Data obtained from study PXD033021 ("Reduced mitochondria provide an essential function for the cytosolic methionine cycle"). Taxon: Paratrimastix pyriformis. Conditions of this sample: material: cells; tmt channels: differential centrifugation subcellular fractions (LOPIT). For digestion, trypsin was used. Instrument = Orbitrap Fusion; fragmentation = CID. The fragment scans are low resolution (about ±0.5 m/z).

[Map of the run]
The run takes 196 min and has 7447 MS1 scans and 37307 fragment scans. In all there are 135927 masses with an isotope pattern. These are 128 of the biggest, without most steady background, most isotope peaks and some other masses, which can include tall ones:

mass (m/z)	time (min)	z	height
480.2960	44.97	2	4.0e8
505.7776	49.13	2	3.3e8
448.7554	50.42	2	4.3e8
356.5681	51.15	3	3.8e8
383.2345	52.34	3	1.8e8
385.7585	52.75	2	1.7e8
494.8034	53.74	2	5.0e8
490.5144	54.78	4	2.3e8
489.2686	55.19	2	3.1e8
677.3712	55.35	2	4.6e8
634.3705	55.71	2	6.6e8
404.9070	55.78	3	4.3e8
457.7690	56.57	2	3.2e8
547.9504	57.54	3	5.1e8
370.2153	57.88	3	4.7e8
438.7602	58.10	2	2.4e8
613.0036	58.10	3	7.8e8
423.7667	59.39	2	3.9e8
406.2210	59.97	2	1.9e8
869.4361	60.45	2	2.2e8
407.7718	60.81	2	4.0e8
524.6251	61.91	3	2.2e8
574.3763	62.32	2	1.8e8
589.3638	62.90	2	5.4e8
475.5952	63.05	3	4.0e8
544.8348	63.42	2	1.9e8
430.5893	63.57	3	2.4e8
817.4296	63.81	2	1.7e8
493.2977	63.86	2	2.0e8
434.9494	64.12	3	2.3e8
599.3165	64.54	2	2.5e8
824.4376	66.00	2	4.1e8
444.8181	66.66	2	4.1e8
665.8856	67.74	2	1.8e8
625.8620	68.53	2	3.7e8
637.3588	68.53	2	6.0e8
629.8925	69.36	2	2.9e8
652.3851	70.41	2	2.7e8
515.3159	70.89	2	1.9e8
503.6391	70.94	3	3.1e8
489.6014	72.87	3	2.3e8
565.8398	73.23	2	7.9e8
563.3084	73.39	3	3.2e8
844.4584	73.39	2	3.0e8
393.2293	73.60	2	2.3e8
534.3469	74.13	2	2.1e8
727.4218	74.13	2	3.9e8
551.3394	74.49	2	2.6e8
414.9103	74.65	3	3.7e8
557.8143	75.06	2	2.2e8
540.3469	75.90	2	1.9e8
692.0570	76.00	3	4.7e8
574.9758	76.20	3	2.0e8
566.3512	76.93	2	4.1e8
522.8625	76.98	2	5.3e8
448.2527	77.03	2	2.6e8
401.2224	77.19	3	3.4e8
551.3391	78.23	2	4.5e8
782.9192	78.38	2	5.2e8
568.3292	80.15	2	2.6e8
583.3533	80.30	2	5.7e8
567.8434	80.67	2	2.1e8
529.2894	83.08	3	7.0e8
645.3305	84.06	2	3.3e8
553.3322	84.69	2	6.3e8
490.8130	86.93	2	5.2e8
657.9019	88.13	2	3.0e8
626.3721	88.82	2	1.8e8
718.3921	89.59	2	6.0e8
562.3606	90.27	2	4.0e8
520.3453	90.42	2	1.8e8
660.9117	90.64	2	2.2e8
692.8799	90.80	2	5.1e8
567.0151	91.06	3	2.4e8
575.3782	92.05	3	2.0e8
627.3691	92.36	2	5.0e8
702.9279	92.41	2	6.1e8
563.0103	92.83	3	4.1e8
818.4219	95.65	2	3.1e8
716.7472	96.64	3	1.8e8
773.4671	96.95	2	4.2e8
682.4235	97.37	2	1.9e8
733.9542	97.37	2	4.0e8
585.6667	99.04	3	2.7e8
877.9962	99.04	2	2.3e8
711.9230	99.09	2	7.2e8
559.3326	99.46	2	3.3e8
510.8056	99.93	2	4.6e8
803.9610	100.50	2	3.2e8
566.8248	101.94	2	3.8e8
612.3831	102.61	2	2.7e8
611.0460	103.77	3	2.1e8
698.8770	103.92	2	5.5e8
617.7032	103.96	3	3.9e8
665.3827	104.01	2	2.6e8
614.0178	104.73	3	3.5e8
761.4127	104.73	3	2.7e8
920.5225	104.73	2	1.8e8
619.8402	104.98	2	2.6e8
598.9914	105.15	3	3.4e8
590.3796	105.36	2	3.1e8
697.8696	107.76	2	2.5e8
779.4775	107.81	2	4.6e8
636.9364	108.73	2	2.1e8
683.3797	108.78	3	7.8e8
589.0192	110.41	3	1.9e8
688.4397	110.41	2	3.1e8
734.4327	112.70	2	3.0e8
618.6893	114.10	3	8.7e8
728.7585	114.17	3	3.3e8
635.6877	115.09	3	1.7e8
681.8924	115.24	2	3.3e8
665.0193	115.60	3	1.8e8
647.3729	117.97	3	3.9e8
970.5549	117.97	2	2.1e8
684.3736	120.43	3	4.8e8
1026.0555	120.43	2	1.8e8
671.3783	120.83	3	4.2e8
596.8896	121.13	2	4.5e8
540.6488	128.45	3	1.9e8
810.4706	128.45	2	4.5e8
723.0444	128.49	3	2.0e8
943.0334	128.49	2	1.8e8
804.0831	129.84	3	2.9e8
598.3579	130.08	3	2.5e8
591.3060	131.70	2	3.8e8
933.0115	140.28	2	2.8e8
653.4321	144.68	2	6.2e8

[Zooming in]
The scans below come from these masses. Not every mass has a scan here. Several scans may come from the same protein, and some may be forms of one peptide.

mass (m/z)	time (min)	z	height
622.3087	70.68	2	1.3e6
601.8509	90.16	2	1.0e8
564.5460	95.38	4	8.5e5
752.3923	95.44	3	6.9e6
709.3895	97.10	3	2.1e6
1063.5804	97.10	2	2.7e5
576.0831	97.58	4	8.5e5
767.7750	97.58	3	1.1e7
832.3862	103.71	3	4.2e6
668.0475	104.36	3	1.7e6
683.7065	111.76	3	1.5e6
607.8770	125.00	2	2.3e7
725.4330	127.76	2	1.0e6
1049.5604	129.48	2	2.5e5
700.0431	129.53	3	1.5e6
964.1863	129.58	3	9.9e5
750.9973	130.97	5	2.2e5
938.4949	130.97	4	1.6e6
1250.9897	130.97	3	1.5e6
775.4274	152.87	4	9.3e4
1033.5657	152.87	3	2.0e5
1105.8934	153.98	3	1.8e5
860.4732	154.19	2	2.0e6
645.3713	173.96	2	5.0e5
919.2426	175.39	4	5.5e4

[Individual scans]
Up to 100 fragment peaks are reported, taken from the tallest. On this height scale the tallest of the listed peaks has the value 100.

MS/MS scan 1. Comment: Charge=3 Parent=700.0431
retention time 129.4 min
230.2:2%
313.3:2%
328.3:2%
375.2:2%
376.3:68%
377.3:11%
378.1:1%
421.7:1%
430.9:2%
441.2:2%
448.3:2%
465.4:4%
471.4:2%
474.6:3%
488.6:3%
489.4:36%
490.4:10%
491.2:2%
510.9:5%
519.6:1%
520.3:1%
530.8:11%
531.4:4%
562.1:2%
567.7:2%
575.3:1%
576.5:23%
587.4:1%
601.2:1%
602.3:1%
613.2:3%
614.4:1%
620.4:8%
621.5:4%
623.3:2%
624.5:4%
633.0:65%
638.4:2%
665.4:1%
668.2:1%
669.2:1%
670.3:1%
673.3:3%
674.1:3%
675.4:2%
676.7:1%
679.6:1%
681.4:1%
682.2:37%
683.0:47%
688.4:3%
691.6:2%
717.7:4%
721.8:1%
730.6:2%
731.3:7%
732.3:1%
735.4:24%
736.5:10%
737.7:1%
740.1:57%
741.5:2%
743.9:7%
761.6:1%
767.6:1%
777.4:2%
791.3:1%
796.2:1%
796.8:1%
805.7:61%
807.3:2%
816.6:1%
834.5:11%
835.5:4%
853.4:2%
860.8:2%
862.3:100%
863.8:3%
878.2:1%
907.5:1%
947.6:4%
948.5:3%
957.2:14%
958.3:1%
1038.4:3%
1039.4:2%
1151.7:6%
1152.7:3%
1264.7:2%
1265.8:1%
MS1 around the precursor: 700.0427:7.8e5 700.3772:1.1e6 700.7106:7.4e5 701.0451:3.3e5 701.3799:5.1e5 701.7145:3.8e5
Proposed peptide: (+229.16)-M(+15.99)ANGGTTC(+57.02)ILVDMLK(+229.16) (firm)
Interpreted peaks: y1 = 376.3, y2 = 489.4, y3 = 620.4, y4 = 735.4, y5 = 834.5, y6 = 947.6, y7(2+) = 530.8, b6 = 777.4, b8 = 1038.4, b9 = 1151.7, b9(2+) = 576.5, b10(2+) = 633.0, b11(2+) = 682.2, b12(2+) = 740.1, b13(2+) = 805.7, b14(2+) = 862.3, b8-H2O(2+) = 510.9, y2 M+1 = 490.4, y3 M+1 = 621.5, y4 M+1 = 736.5, y5 M+1 = 835.5, y6 M+1 = 948.5, b8 M+1 = 1039.4, b9 M+1 = 1152.7

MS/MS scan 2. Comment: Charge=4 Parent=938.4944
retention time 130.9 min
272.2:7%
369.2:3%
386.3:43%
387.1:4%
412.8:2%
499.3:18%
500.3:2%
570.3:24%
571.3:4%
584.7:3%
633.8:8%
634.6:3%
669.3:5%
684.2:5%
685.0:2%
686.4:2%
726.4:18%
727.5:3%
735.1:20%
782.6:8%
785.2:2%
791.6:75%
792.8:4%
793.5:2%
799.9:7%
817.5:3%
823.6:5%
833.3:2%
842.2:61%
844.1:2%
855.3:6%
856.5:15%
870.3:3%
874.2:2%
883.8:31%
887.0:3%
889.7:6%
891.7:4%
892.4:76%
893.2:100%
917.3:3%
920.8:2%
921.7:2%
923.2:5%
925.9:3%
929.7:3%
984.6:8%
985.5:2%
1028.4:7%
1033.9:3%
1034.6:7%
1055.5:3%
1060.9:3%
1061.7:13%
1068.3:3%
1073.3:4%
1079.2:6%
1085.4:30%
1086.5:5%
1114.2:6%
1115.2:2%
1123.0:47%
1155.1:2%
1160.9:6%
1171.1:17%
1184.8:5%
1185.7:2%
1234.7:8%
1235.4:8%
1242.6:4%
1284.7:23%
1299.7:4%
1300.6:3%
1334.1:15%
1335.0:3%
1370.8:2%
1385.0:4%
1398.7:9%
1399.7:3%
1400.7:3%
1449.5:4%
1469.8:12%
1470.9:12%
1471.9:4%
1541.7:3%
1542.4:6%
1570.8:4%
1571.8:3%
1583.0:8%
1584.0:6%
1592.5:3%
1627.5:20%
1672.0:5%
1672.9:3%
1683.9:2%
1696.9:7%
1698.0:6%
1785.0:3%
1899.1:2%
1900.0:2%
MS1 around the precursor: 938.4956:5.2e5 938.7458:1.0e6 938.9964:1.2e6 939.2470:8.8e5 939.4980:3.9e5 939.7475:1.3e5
Proposed peptide: (+229.16)-RANPGVVDEVTTITTPGEC(+57.02)IGAVVTEEGVAINPR (firm)
Interpreted peaks: y2 = 272.2, y4 = 499.3, y5 = 570.3, y6 = 669.3, y7 = 726.4, y11 = 1184.8, b6(2+) = 412.8, b10(2+) = 633.8, b12(2+) = 735.1, b13(2+) = 791.6, b14(2+) = 842.2, b15(2+) = 892.4, b19(2+) = 1114.2, b20(2+) = 1171.1, b23(2+) = 1284.7, b24(2+) = 1334.1, b28(2+) = 1541.7, b13-H2O(2+) = 782.6, b1 or y3 = 386.3, y10 or y21(2+) = 1085.4, y4 M+1 = 500.3, y7 M+1 = 727.5, y11 M+1 = 1185.7

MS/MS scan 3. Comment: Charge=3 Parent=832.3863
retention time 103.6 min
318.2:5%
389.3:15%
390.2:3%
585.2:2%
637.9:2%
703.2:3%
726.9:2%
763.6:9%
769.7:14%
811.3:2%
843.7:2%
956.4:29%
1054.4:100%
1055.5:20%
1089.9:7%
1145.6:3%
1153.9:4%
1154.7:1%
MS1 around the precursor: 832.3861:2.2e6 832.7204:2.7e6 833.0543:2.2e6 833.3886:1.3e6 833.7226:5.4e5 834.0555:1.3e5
Proposed peptide: (+42.01)-M(+15.99)QAPVPQPVEDHGDYWVNAAGR (tentative)
Interpreted peaks: y15(2+) = 843.7, y17(2+) = 956.4, y17(3+) = 637.9, y19(2+) = 1054.4, y19(3+) = 703.2, y20(2+) = 1089.9, y20(3+) = 726.9, y21(2+) = 1153.9, y21(3+) = 769.7, b2 = 318.2, b3 = 389.3, y21-H2O(3+) = 763.6, b3 M+1 = 390.2

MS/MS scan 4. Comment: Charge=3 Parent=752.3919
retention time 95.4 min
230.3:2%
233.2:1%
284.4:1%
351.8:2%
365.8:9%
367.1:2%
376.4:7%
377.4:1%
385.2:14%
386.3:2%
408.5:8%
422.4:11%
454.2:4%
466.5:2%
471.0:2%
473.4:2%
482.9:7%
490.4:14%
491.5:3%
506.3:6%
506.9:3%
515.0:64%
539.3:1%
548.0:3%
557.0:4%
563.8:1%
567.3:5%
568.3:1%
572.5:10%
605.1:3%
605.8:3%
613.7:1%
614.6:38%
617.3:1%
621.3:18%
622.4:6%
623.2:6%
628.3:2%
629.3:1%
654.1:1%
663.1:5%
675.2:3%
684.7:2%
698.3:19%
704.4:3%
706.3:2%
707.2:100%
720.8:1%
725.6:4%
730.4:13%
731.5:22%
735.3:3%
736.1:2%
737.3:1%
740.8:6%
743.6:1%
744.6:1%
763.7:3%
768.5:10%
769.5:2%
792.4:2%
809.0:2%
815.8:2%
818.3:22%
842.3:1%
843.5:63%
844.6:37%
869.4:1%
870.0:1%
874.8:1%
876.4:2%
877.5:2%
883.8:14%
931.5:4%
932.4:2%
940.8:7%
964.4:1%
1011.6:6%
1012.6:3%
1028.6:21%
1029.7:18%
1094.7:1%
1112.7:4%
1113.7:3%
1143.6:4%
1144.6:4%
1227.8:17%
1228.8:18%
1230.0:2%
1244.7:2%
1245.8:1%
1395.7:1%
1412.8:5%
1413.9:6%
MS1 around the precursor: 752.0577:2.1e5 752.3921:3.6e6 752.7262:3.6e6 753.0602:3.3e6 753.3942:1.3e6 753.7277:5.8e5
Proposed peptide: (+229.16)-SHLYIPATDPYM(+15.99)MNK(+229.16) (firm)
Interpreted peaks: y1 = 376.4, y2 = 490.4, y3 = 621.3, y4 = 768.5, y5 = 931.5, y6 = 1028.6, y6(2+) = 515.0, y7 = 1143.6, y7(2+) = 572.5, y8 = 1244.7, y10 = 1412.8, y10(2+) = 707.2, y11(2+) = 763.7, b2 = 454.2, b3 = 567.3, b4 = 730.4, b4(2+) = 365.8, b5 = 843.5, b5(2+) = 422.4, b6(2+) = 471.0, b7(2+) = 506.3, b8 = 1112.7, b8(2+) = 557.0, b9 = 1227.8, b9(2+) = 614.6, b10(2+) = 663.1, b12(2+) = 818.3, b13(2+) = 883.8, y2-NH3 = 473.4, b8-H2O(2+) = 548.0, y1 M+1 = 377.4, y2 M+1 = 491.5, b3 M+1 = 568.3, y3 M+1 = 622.4, y4 M+1 = 769.5, b5 M+1 = 844.6, y5 M+1 = 932.4, b8 M+1 = 1113.7, y8 M+1 = 1245.8

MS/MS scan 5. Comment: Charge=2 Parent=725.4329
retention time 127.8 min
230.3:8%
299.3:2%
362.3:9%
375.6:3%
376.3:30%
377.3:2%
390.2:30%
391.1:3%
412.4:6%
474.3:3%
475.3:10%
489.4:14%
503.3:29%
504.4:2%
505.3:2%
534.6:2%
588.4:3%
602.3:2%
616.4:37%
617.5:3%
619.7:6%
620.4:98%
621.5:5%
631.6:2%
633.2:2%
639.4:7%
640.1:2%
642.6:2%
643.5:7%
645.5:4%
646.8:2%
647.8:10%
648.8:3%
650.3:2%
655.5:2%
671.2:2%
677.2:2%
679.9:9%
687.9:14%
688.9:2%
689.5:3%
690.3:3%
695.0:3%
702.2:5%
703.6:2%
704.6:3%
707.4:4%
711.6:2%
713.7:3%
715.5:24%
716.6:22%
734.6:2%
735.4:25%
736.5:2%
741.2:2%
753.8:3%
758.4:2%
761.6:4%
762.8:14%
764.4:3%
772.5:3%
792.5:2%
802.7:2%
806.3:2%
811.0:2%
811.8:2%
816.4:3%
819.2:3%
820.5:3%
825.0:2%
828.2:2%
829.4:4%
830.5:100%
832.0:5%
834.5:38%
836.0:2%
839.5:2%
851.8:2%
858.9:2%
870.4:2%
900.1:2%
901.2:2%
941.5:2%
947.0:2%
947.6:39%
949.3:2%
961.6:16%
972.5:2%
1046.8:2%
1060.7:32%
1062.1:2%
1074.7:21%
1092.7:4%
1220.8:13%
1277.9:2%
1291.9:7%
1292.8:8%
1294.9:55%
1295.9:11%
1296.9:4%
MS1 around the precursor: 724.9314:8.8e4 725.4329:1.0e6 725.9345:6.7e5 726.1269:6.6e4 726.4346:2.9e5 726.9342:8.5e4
Compared with scan 1, the neutral mass is about 648.26 Da lighter. Shared peaks include that scan's y1, y2, y3, y4, y5 and y6. Moved by the same mass: that scan's b8 to 390.2 (b1 here), b9 to 503.3 (b2 here).
Proposed peptide: (+229.16)-C(+57.02)ILVDMLK(+229.16) (firm)
Interpreted peaks: y1 = 376.3, y2 = 489.4, y3 = 620.4, y4 = 735.4, y5 = 834.5, y6 = 947.6, y7 = 1060.7, b1 = 390.2, b2 = 503.3, b3 = 616.4, b4 = 715.5, b5 = 830.5, b6 = 961.6, b7 = 1074.7, a1 = 362.3, a2 = 475.3, a3 = 588.4, y1 M+1 = 377.3, b1 M+1 = 391.1, b2 M+1 = 504.4, b3 M+1 = 617.5, y3 M+1 = 621.5, y4 M+1 = 736.5

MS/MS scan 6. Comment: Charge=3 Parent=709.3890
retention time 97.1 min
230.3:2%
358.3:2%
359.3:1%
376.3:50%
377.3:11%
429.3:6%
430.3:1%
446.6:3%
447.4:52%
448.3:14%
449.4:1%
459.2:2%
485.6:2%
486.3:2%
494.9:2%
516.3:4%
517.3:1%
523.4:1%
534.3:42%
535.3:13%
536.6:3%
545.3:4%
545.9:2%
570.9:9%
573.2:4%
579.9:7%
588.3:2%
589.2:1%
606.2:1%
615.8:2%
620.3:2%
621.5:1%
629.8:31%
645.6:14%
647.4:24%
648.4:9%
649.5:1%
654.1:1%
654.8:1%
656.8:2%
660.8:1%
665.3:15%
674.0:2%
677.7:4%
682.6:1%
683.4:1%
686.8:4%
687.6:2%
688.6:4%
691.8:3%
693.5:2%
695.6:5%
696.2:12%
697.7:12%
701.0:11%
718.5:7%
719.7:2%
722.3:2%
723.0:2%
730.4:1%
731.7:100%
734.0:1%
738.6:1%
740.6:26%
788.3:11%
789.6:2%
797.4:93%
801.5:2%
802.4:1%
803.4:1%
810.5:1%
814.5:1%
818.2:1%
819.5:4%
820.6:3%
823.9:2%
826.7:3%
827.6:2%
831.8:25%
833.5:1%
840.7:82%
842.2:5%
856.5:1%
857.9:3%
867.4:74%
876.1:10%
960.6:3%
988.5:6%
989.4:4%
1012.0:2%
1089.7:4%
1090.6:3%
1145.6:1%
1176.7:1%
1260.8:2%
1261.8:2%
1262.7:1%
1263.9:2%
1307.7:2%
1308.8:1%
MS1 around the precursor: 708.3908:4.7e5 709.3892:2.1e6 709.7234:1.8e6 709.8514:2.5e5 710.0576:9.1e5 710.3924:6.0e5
Proposed peptide: (+229.16)-QAGSGGTSLTSMTALSAK(+229.16) (firm)
Interpreted peaks: y1 = 376.3, y2 = 447.4, y3 = 534.3, y4 = 647.4, y5 = 718.5, y6 = 819.5, b3 = 486.3, b9 = 988.5, b10 = 1089.7, b12 = 1307.7, b15(2+) = 797.4, b16(2+) = 840.7, y3-H2O = 516.3, b11-H2O(2+) = 579.9, b12-H2O(2+) = 645.6, b14-H2O(2+) = 731.7, b13-H2O(2+) or b13-NH3(2+) = 696.2, b14(2+) or y13-NH3(2+) = 740.6, b7 or b15-H2O(2+) = 788.3, b17-H2O(2+) or b17-NH3(2+) = 867.4, b17(2+) or y17-H2O(2+) = 876.1, y1 M+1 = 377.3, y2 M+1 = 448.3, y3-H2O M+1 = 517.3, y3 M+1 = 535.3, y4 M+1 = 648.4, b9 M+1 = 989.4, b10 M+1 = 1090.6, b12 M+1 = 1308.8

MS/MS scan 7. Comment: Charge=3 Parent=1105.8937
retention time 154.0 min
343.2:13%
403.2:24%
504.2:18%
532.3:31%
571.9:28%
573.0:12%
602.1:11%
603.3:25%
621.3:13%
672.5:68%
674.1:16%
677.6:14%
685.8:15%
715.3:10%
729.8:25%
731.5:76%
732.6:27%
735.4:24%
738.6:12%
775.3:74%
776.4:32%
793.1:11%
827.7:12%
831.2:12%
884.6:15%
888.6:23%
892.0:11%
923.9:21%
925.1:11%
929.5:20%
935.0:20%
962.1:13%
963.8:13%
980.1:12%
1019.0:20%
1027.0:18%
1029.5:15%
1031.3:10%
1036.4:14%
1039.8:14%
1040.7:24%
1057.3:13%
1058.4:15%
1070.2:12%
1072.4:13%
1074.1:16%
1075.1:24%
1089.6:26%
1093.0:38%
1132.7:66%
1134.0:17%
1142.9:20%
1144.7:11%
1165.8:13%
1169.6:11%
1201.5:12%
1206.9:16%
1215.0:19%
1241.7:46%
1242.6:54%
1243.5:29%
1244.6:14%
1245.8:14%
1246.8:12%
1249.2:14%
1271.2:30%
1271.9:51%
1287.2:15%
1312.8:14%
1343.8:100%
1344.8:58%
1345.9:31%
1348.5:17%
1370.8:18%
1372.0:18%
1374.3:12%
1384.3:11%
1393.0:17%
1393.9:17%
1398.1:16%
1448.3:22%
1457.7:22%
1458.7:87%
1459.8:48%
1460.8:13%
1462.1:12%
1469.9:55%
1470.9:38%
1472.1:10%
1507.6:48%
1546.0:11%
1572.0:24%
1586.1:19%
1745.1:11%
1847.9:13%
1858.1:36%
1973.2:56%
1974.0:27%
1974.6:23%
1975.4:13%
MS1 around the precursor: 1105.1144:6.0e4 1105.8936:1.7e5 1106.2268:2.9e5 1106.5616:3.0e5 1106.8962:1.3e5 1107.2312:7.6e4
Proposed peptide: (+229.16)-ITTGQ(+0.98)PSNLVEVDC(+57.02)LDPNPFITAAEVER (good); (+229.16)-ITTGQPSN(+0.98)LVEVDC(+57.02)LDPNPFITAAEVER (speculative)
Positional isomers that this scan does not fully resolve.
Interpreted peaks, assuming the first: y3 = 403.2, y4 = 532.3, y5 = 603.3, y7 = 775.3, y8 = 888.6, y10 = 1132.7, y12 = 1343.8, y12(2+) = 672.5, y13 = 1458.7, y14 = 1572.0, y16(2+) = 923.9, y21(2+) = 1201.5, b1 = 343.2, b5 = 731.5, b9 = 1142.9, b10 = 1241.7, b11 = 1370.8, b12 = 1469.9, b14 = 1745.1, b15 = 1858.1, b15(2+) = 929.5, b16 = 1973.2, b18(2+) = 1093.0, b20(2+) = 1215.0, b21(2+) = 1271.2, b24(2+) = 1393.0, b25(2+) = 1457.7, b22-H2O(2+) = 1312.8, b25-H2O(2+) = 1448.3, b5 M+1 = 732.6, y7 M+1 = 776.4, y12 M+1 = 1344.8, y13 M+1 = 1459.8, b12 M+1 = 1470.9

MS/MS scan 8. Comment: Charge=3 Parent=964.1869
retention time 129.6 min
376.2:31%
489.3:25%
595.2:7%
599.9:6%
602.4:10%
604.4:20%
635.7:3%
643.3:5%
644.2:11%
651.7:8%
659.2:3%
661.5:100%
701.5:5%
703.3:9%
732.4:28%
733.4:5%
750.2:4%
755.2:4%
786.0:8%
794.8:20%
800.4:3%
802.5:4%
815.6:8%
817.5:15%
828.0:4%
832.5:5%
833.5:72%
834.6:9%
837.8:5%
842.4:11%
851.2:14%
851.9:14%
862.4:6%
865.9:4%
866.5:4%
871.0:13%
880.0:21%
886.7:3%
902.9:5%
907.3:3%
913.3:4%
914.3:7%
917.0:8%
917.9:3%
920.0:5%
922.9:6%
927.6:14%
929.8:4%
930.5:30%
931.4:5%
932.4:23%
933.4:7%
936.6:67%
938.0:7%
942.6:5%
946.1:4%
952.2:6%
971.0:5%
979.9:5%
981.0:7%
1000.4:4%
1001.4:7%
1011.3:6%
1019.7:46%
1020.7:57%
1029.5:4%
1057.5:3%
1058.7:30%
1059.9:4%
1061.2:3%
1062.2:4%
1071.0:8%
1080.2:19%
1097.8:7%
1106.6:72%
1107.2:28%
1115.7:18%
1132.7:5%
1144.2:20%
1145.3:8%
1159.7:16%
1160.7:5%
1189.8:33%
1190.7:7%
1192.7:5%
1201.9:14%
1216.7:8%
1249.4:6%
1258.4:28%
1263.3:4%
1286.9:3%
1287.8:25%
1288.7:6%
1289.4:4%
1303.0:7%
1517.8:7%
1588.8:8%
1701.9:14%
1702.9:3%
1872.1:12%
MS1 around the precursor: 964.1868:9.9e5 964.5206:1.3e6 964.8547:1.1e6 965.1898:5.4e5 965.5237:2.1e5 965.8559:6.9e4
Proposed peptide: (+229.16)-DGTVTNIQTGAN(+0.98)DALGISVTAGDLK(+229.16) (good)
Interpreted peaks: y1 = 376.2, y2 = 489.3, y3 = 604.4, y4 = 661.5, y5 = 732.4, y6 = 833.5, y8 = 1019.7, y9 = 1132.7, y10 = 1189.8, y14(2+) = 802.5, y16(2+) = 866.5, y17(2+) = 917.0, b4 = 602.4, b5 = 703.3, b6 = 817.5, b7 = 930.5, b8 = 1058.7, b9 = 1159.7, b10 = 1216.7, b11 = 1287.8, b13 = 1517.8, b14 = 1588.8, b14(2+) = 794.8, b15 = 1701.9, b15(2+) = 851.9, b16(2+) = 880.0, b17 = 1872.1, b17(2+) = 936.6, b19(2+) = 1029.5, b20(2+) = 1080.2, b22(2+) = 1144.2, b23(2+) = 1201.9, b24(2+) = 1258.4, y6-H2O = 815.6, b6-NH3 = 800.4, b14-H2O(2+) = 786.0, b16-H2O(2+) = 871.0, b17-H2O(2+) = 927.6, b18-H2O(2+) = 971.0, b19-H2O(2+) = 1020.7, b20-H2O(2+) = 1071.0, b21-H2O(2+) = 1106.6, b23-H2O(2+) = 1192.7, b21(2+) or y9-NH3 = 1115.7, y5 M+1 = 733.4, y6 M+1 = 834.6, b7 M+1 = 931.4, b9 M+1 = 1160.7, y10 M+1 = 1190.7, b11 M+1 = 1288.7, b15 M+1 = 1702.9

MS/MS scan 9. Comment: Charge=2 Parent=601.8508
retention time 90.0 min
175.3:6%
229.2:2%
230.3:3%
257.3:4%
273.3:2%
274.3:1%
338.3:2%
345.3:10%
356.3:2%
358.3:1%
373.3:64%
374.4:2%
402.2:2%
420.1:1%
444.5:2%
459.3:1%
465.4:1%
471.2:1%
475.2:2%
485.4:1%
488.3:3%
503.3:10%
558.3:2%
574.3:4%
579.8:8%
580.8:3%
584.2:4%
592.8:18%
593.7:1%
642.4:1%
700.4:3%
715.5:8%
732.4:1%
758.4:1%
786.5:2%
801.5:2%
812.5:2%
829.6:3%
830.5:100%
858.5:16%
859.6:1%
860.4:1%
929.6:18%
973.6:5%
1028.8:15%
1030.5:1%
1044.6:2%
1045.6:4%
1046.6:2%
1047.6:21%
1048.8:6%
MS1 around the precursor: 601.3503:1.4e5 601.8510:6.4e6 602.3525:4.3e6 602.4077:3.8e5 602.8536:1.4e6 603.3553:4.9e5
Proposed peptide: (+229.16)-DGTVLDVVR (firm)
Interpreted peaks: y1 = 175.3, y3 = 373.3, y4 = 488.3, y6 = 700.4, y7 = 801.5, y8 = 858.5, b1 = 345.3, b3 = 503.3, b5 = 715.5, b6 = 830.5, b7 = 929.6, b8 = 1028.8, y2-NH3 = 257.3, y3-NH3 = 356.3, a4 = 574.3, precursor-H2O(2+) = 592.8, y8 M+1 = 859.6

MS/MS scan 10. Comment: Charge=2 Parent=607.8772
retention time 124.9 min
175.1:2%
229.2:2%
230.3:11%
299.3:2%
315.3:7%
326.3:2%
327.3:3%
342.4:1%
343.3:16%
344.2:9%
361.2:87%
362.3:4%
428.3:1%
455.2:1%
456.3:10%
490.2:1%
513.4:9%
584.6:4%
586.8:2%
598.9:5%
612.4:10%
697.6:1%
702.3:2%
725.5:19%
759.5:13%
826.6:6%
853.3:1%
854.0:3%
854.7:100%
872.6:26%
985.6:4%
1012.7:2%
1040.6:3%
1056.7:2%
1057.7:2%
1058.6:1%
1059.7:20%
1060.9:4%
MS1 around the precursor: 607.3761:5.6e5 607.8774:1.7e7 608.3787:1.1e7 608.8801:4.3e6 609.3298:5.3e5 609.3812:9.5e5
Proposed peptide: (+229.16)-IIGVIEWR (firm)
Interpreted peaks: y1 = 175.1, y2 = 361.2, y3 = 490.2, y6 = 759.5, y7 = 872.6, b1 = 343.3, b2 = 456.3, b3 = 513.4, b4 = 612.4, b5 = 725.5, b6 = 854.7, b7 = 1040.6, a1 = 315.3, a4 = 584.6, a6 = 826.6, precursor-H2O(2+) = 598.9, y2 M+1 = 362.3

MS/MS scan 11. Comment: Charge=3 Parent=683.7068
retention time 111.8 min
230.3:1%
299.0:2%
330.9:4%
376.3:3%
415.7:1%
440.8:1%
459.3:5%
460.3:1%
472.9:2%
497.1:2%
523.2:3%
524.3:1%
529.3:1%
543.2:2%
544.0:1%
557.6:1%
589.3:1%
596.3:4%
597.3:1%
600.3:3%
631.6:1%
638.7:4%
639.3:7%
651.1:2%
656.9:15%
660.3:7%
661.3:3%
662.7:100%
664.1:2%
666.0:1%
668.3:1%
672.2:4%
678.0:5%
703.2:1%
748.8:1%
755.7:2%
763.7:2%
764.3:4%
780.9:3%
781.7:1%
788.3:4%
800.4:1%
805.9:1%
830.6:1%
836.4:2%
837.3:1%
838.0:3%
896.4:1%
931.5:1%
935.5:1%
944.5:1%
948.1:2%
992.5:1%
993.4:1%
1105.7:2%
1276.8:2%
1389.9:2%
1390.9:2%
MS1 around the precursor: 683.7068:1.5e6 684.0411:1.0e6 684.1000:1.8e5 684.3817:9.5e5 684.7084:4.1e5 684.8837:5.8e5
Proposed peptide: (+229.16)-DMLAQFGLNGIHM(+15.99)K(+229.16) (firm)
Interpreted peaks: y1 = 376.3, y2 = 523.2, b5 = 788.3, b10(2+) = 638.7, b12(2+) = 764.3, y2 M+1 = 524.3

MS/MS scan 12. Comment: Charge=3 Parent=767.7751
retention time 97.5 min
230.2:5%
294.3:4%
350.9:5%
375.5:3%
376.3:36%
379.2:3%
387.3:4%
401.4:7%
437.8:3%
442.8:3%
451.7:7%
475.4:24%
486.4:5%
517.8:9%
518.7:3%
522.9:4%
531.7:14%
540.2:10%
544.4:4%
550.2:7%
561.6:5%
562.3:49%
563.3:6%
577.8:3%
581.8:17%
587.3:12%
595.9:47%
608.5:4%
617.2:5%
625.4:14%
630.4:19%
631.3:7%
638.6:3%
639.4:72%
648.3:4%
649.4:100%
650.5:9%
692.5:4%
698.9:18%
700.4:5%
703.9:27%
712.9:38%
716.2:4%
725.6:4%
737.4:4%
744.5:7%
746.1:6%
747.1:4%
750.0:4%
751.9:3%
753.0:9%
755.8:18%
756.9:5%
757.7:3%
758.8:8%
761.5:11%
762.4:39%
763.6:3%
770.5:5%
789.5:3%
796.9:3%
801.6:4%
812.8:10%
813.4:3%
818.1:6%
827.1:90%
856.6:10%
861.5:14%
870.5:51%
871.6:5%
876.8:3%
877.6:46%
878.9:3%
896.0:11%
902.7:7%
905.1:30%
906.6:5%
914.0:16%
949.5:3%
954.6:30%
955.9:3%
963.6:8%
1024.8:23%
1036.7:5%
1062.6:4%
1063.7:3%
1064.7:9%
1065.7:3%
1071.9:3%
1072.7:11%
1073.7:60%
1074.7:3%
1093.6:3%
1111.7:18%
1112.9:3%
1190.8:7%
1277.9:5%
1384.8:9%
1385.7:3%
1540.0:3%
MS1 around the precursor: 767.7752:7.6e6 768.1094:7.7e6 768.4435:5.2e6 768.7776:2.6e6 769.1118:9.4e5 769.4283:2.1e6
Proposed peptide: (+229.16)-K(+229.16)LTTC(+57.02)QSFDLSSVK(+229.16) (firm)
Interpreted peaks: y1 = 376.3, y2 = 475.4, y3 = 562.3, y4 = 649.4, y5 = 762.4, y6 = 877.6, y7 = 1024.8, y8 = 1111.7, b1 = 587.3, b4 = 902.7, b5 = 1062.6, b5(2+) = 531.7, b6 = 1190.8, b6(2+) = 595.9, b7 = 1277.9, b7(2+) = 639.4, b8(2+) = 712.9, b9 = 1540.0, b9(2+) = 770.5, b10(2+) = 827.1, b11(2+) = 870.5, b12(2+) = 914.0, b13(2+) = 963.6, y3-H2O = 544.4, y5-H2O = 744.5, b7-H2O(2+) = 630.4, b8-H2O(2+) = 703.9, b9-H2O(2+) = 761.5, b11-H2O(2+) = 861.5, b12-H2O(2+) = 905.1, b13-H2O(2+) = 954.6, y3 M+1 = 563.3, y4 M+1 = 650.5, y5 M+1 = 763.6, b5 M+1 = 1063.7, y8 M+1 = 1112.9

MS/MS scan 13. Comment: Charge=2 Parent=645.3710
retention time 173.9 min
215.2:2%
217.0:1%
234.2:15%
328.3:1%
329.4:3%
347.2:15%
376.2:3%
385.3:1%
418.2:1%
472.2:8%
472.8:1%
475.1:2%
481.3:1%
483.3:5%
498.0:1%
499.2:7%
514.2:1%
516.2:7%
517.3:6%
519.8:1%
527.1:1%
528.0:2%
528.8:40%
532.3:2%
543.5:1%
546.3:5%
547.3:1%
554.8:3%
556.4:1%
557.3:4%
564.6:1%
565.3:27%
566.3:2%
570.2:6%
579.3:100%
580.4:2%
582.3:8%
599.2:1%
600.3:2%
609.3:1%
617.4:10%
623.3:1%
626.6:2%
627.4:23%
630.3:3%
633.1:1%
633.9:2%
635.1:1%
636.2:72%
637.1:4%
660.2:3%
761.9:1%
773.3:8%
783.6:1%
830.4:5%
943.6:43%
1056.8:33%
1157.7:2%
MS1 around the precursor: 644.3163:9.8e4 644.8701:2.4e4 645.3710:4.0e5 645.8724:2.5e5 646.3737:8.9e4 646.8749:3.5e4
Proposed peptide: (+229.16)-LMDALGLLTN (firm)
Interpreted peaks: y2 = 234.2, y3 = 347.2, y6 = 630.3, b4 = 660.2, b5 = 773.3, b6 = 830.4, b7 = 943.6, b8 = 1056.8, b9 = 1157.7, y5-H2O = 499.2, precursor-H2O(2+) = 636.2

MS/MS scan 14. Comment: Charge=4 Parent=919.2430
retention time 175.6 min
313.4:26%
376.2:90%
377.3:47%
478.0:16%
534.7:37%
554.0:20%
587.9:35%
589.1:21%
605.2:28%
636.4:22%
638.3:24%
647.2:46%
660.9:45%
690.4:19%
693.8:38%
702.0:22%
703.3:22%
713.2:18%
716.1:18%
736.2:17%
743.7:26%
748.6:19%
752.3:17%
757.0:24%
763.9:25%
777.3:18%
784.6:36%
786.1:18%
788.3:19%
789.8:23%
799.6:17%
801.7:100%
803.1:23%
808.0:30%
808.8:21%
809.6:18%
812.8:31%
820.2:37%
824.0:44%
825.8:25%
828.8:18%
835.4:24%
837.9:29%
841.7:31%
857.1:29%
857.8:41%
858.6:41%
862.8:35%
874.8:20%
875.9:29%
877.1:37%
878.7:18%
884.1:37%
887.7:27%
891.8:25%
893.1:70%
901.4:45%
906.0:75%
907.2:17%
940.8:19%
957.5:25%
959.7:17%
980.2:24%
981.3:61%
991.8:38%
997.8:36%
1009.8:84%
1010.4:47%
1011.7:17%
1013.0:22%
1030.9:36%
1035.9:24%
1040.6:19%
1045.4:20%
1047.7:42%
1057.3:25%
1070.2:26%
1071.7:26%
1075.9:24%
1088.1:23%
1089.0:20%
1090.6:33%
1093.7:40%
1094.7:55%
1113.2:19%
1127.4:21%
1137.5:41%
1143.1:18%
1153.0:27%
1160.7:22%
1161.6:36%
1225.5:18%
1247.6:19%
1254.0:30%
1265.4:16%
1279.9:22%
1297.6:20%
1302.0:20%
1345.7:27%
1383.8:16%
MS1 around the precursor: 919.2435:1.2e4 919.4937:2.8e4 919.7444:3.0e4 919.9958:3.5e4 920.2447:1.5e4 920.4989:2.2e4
Proposed peptide: (+229.16)-LM(+15.99)DALGLLTNDLVFQAGSGGTSLTSM(+15.99)TALSAK(+229.16) (good)
Interpreted peaks: y1 = 376.2, y4 = 647.2, y13(2+) = 757.0, y16(2+) = 857.8, y17(2+) = 893.1, y19(2+) = 1030.9, b3 = 605.2, b16(2+) = 981.3, b17(2+) = 1009.8, b21(2+) = 1160.7, b25-H2O(2+) = 1345.7, y24(2+) or b24-H2O(2+) = 1302.0

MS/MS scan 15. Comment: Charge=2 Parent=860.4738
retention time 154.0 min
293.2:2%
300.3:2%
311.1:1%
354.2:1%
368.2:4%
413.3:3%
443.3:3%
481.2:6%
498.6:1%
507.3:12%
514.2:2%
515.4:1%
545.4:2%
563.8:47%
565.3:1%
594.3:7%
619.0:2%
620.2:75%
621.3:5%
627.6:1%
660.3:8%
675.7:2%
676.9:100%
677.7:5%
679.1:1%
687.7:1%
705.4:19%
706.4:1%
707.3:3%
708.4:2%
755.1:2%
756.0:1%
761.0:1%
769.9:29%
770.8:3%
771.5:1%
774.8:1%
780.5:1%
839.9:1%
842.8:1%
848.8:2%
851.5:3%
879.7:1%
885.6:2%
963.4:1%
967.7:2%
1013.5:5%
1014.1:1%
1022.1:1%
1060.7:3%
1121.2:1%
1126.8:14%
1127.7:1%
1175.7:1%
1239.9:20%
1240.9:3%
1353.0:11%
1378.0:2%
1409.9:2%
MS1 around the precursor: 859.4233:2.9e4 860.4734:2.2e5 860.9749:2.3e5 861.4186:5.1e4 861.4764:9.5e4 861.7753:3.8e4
Proposed peptide: (+229.16)-LTTDPQQLLIGEY (firm)
Interpreted peaks: y3 = 368.2, y4 = 481.2, y5 = 594.3, y6 = 707.3, y9 = 1060.7, y12 = 1378.0, b4 = 660.3, b6 = 885.6, b7 = 1013.5, b8 = 1126.8, b9 = 1239.9, b10 = 1353.0, b11 = 1409.9, y2-H2O = 293.2, precursor-H2O(2+) = 851.5, y6 M+1 = 708.4, b8 M+1 = 1127.7, b9 M+1 = 1240.9

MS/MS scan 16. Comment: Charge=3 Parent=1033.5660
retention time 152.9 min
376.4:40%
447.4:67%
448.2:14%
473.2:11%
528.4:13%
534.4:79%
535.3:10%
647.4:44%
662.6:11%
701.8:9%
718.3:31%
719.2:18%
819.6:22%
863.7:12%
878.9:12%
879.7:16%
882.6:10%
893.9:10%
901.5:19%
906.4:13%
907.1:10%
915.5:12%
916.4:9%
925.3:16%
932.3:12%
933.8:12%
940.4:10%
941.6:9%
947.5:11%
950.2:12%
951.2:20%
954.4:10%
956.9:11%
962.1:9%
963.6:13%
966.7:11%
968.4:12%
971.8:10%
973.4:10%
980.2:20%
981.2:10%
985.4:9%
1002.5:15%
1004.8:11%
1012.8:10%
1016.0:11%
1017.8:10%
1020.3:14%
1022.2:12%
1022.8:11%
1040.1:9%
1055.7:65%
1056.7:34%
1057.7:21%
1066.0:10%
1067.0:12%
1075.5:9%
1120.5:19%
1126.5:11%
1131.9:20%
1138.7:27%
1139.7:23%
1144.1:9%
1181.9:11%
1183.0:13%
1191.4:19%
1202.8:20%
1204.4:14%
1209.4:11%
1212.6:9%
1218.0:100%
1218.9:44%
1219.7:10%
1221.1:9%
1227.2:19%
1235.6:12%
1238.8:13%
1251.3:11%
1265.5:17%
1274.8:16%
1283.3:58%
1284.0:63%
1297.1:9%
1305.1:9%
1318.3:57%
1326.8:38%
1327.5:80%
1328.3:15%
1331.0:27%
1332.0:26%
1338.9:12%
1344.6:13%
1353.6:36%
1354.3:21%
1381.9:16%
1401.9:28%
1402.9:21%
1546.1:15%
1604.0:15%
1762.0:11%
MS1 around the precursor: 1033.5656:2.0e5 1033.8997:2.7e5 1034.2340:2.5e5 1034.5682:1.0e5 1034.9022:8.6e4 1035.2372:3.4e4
Compared with scan 6, the neutral mass is about 972.53 Da heavier. Recurring here: scan 6's y1, y2, y3, y4 and y6. Shifted by that mass, divided by the ion's charge: scan 6's b15(2+) to 1283.3 (b24(2+) here), b16(2+) to 1326.8 (b25(2+) here).
Proposed peptide: (+229.16)-GLLTNDLVFQAGSGGTSLTSMTALSAK(+229.16) (firm)
Interpreted peaks: y1 = 376.4, y2 = 447.4, y3 = 534.4, y4 = 647.4, y6 = 819.6, y9 = 1138.7, y11 = 1338.9, b8 = 1055.7, b9 = 1202.8, b10 = 1331.0, b11 = 1401.9, b22(2+) = 1191.4, b24(2+) = 1283.3, b25(2+) = 1326.8, b23-H2O(2+) = 1218.0, b26-H2O(2+) = 1353.6, y19(2+) or b19-H2O(2+) = 1022.8, y2 M+1 = 448.2, y3 M+1 = 535.3, b8 M+1 = 1056.7, y9 M+1 = 1139.7, b10 M+1 = 1332.0, b11 M+1 = 1402.9

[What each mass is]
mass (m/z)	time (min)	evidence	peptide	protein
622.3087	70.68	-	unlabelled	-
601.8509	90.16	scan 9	(+229.16)-DGTVLDVVR	Citrate lyase alpha chain (A0ABQ8U7X2)
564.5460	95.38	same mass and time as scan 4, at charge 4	(+229.16)-SHLYIPATDPYM(+15.99)MNK(+229.16)	Citrate lyase alpha chain (A0ABQ8U7X2)
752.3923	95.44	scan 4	(+229.16)-SHLYIPATDPYM(+15.99)MNK(+229.16)	Citrate lyase alpha chain (A0ABQ8U7X2)
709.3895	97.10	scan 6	(+229.16)-QAGSGGTSLTSMTALSAK(+229.16)	Citrate lyase alpha chain (A0ABQ8U7X2)
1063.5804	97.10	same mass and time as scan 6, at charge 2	(+229.16)-QAGSGGTSLTSMTALSAK(+229.16)	Citrate lyase alpha chain (A0ABQ8U7X2)
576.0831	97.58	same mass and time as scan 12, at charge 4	(+229.16)-K(+229.16)LTTC(+57.02)QSFDLSSVK(+229.16)	Citrate lyase alpha chain (A0ABQ8U7X2)
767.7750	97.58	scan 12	(+229.16)-K(+229.16)LTTC(+57.02)QSFDLSSVK(+229.16)	Citrate lyase alpha chain (A0ABQ8U7X2)
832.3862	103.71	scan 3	(+42.01)-M(+15.99)QAPVPQPVEDHGDYWVNAAGR (uncertain)	Citrate lyase alpha chain (A0ABQ8U7X2), if the peptide is right
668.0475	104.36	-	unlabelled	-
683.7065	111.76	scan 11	(+229.16)-DMLAQFGLNGIHM(+15.99)K(+229.16)	Citrate lyase alpha chain (A0ABQ8U7X2)
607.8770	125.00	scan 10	(+229.16)-IIGVIEWR	Citrate lyase alpha chain (A0ABQ8U7X2)
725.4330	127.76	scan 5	(+229.16)-C(+57.02)ILVDMLK(+229.16)	Citrate lyase alpha chain (A0ABQ8U7X2)
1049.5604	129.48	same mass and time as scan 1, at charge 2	(+229.16)-M(+15.99)ANGGTTC(+57.02)ILVDMLK(+229.16)	Citrate lyase alpha chain (A0ABQ8U7X2)
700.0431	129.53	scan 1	(+229.16)-M(+15.99)ANGGTTC(+57.02)ILVDMLK(+229.16)	Citrate lyase alpha chain (A0ABQ8U7X2)
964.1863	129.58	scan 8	(+229.16)-DGTVTNIQTGAN(+0.98)DALGISVTAGDLK(+229.16)	Citrate lyase alpha chain (A0ABQ8U7X2)
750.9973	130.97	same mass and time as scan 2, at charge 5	(+229.16)-RANPGVVDEVTTITTPGEC(+57.02)IGAVVTEEGVAINPR	Citrate lyase alpha chain (A0ABQ8U7X2)
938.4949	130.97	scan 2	(+229.16)-RANPGVVDEVTTITTPGEC(+57.02)IGAVVTEEGVAINPR	Citrate lyase alpha chain (A0ABQ8U7X2)
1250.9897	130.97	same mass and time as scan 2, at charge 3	(+229.16)-RANPGVVDEVTTITTPGEC(+57.02)IGAVVTEEGVAINPR	Citrate lyase alpha chain (A0ABQ8U7X2)
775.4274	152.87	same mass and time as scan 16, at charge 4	(+229.16)-GLLTNDLVFQAGSGGTSLTSMTALSAK(+229.16)	Citrate lyase alpha chain (A0ABQ8U7X2)
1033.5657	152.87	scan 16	(+229.16)-GLLTNDLVFQAGSGGTSLTSMTALSAK(+229.16)	Citrate lyase alpha chain (A0ABQ8U7X2)
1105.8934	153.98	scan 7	(+229.16)-ITTGQ(+0.98)PSNLVEVDC(+57.02)LDPNPFITAAEVER (site uncertain)	Citrate lyase alpha chain (A0ABQ8U7X2)
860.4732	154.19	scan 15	(+229.16)-LTTDPQQLLIGEY	Citrate lyase alpha chain (A0ABQ8U7X2)
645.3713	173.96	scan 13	(+229.16)-LMDALGLLTN	Citrate lyase alpha chain (A0ABQ8U7X2)
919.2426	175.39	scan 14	(+229.16)-LM(+15.99)DALGLLTNDLVFQAGSGGTSLTSM(+15.99)TALSAK(+229.16)	Citrate lyase alpha chain (A0ABQ8U7X2)

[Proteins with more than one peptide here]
- Scans 1, 2, 4, 5, 6, 7, 8, 9, 10, 11, 12, 13, 14, 15 and 16: 15 peptides of Citrate lyase alpha chain (PAPYR_9652, A0ABQ8U7X2). These scans cover residues 135-159, 266-278, 282-313, 323-337, 343-356, 438-471, 574-590, 606-633, 637-650 and 703-717 of its 1005 residues. Scan 3 may belong here too.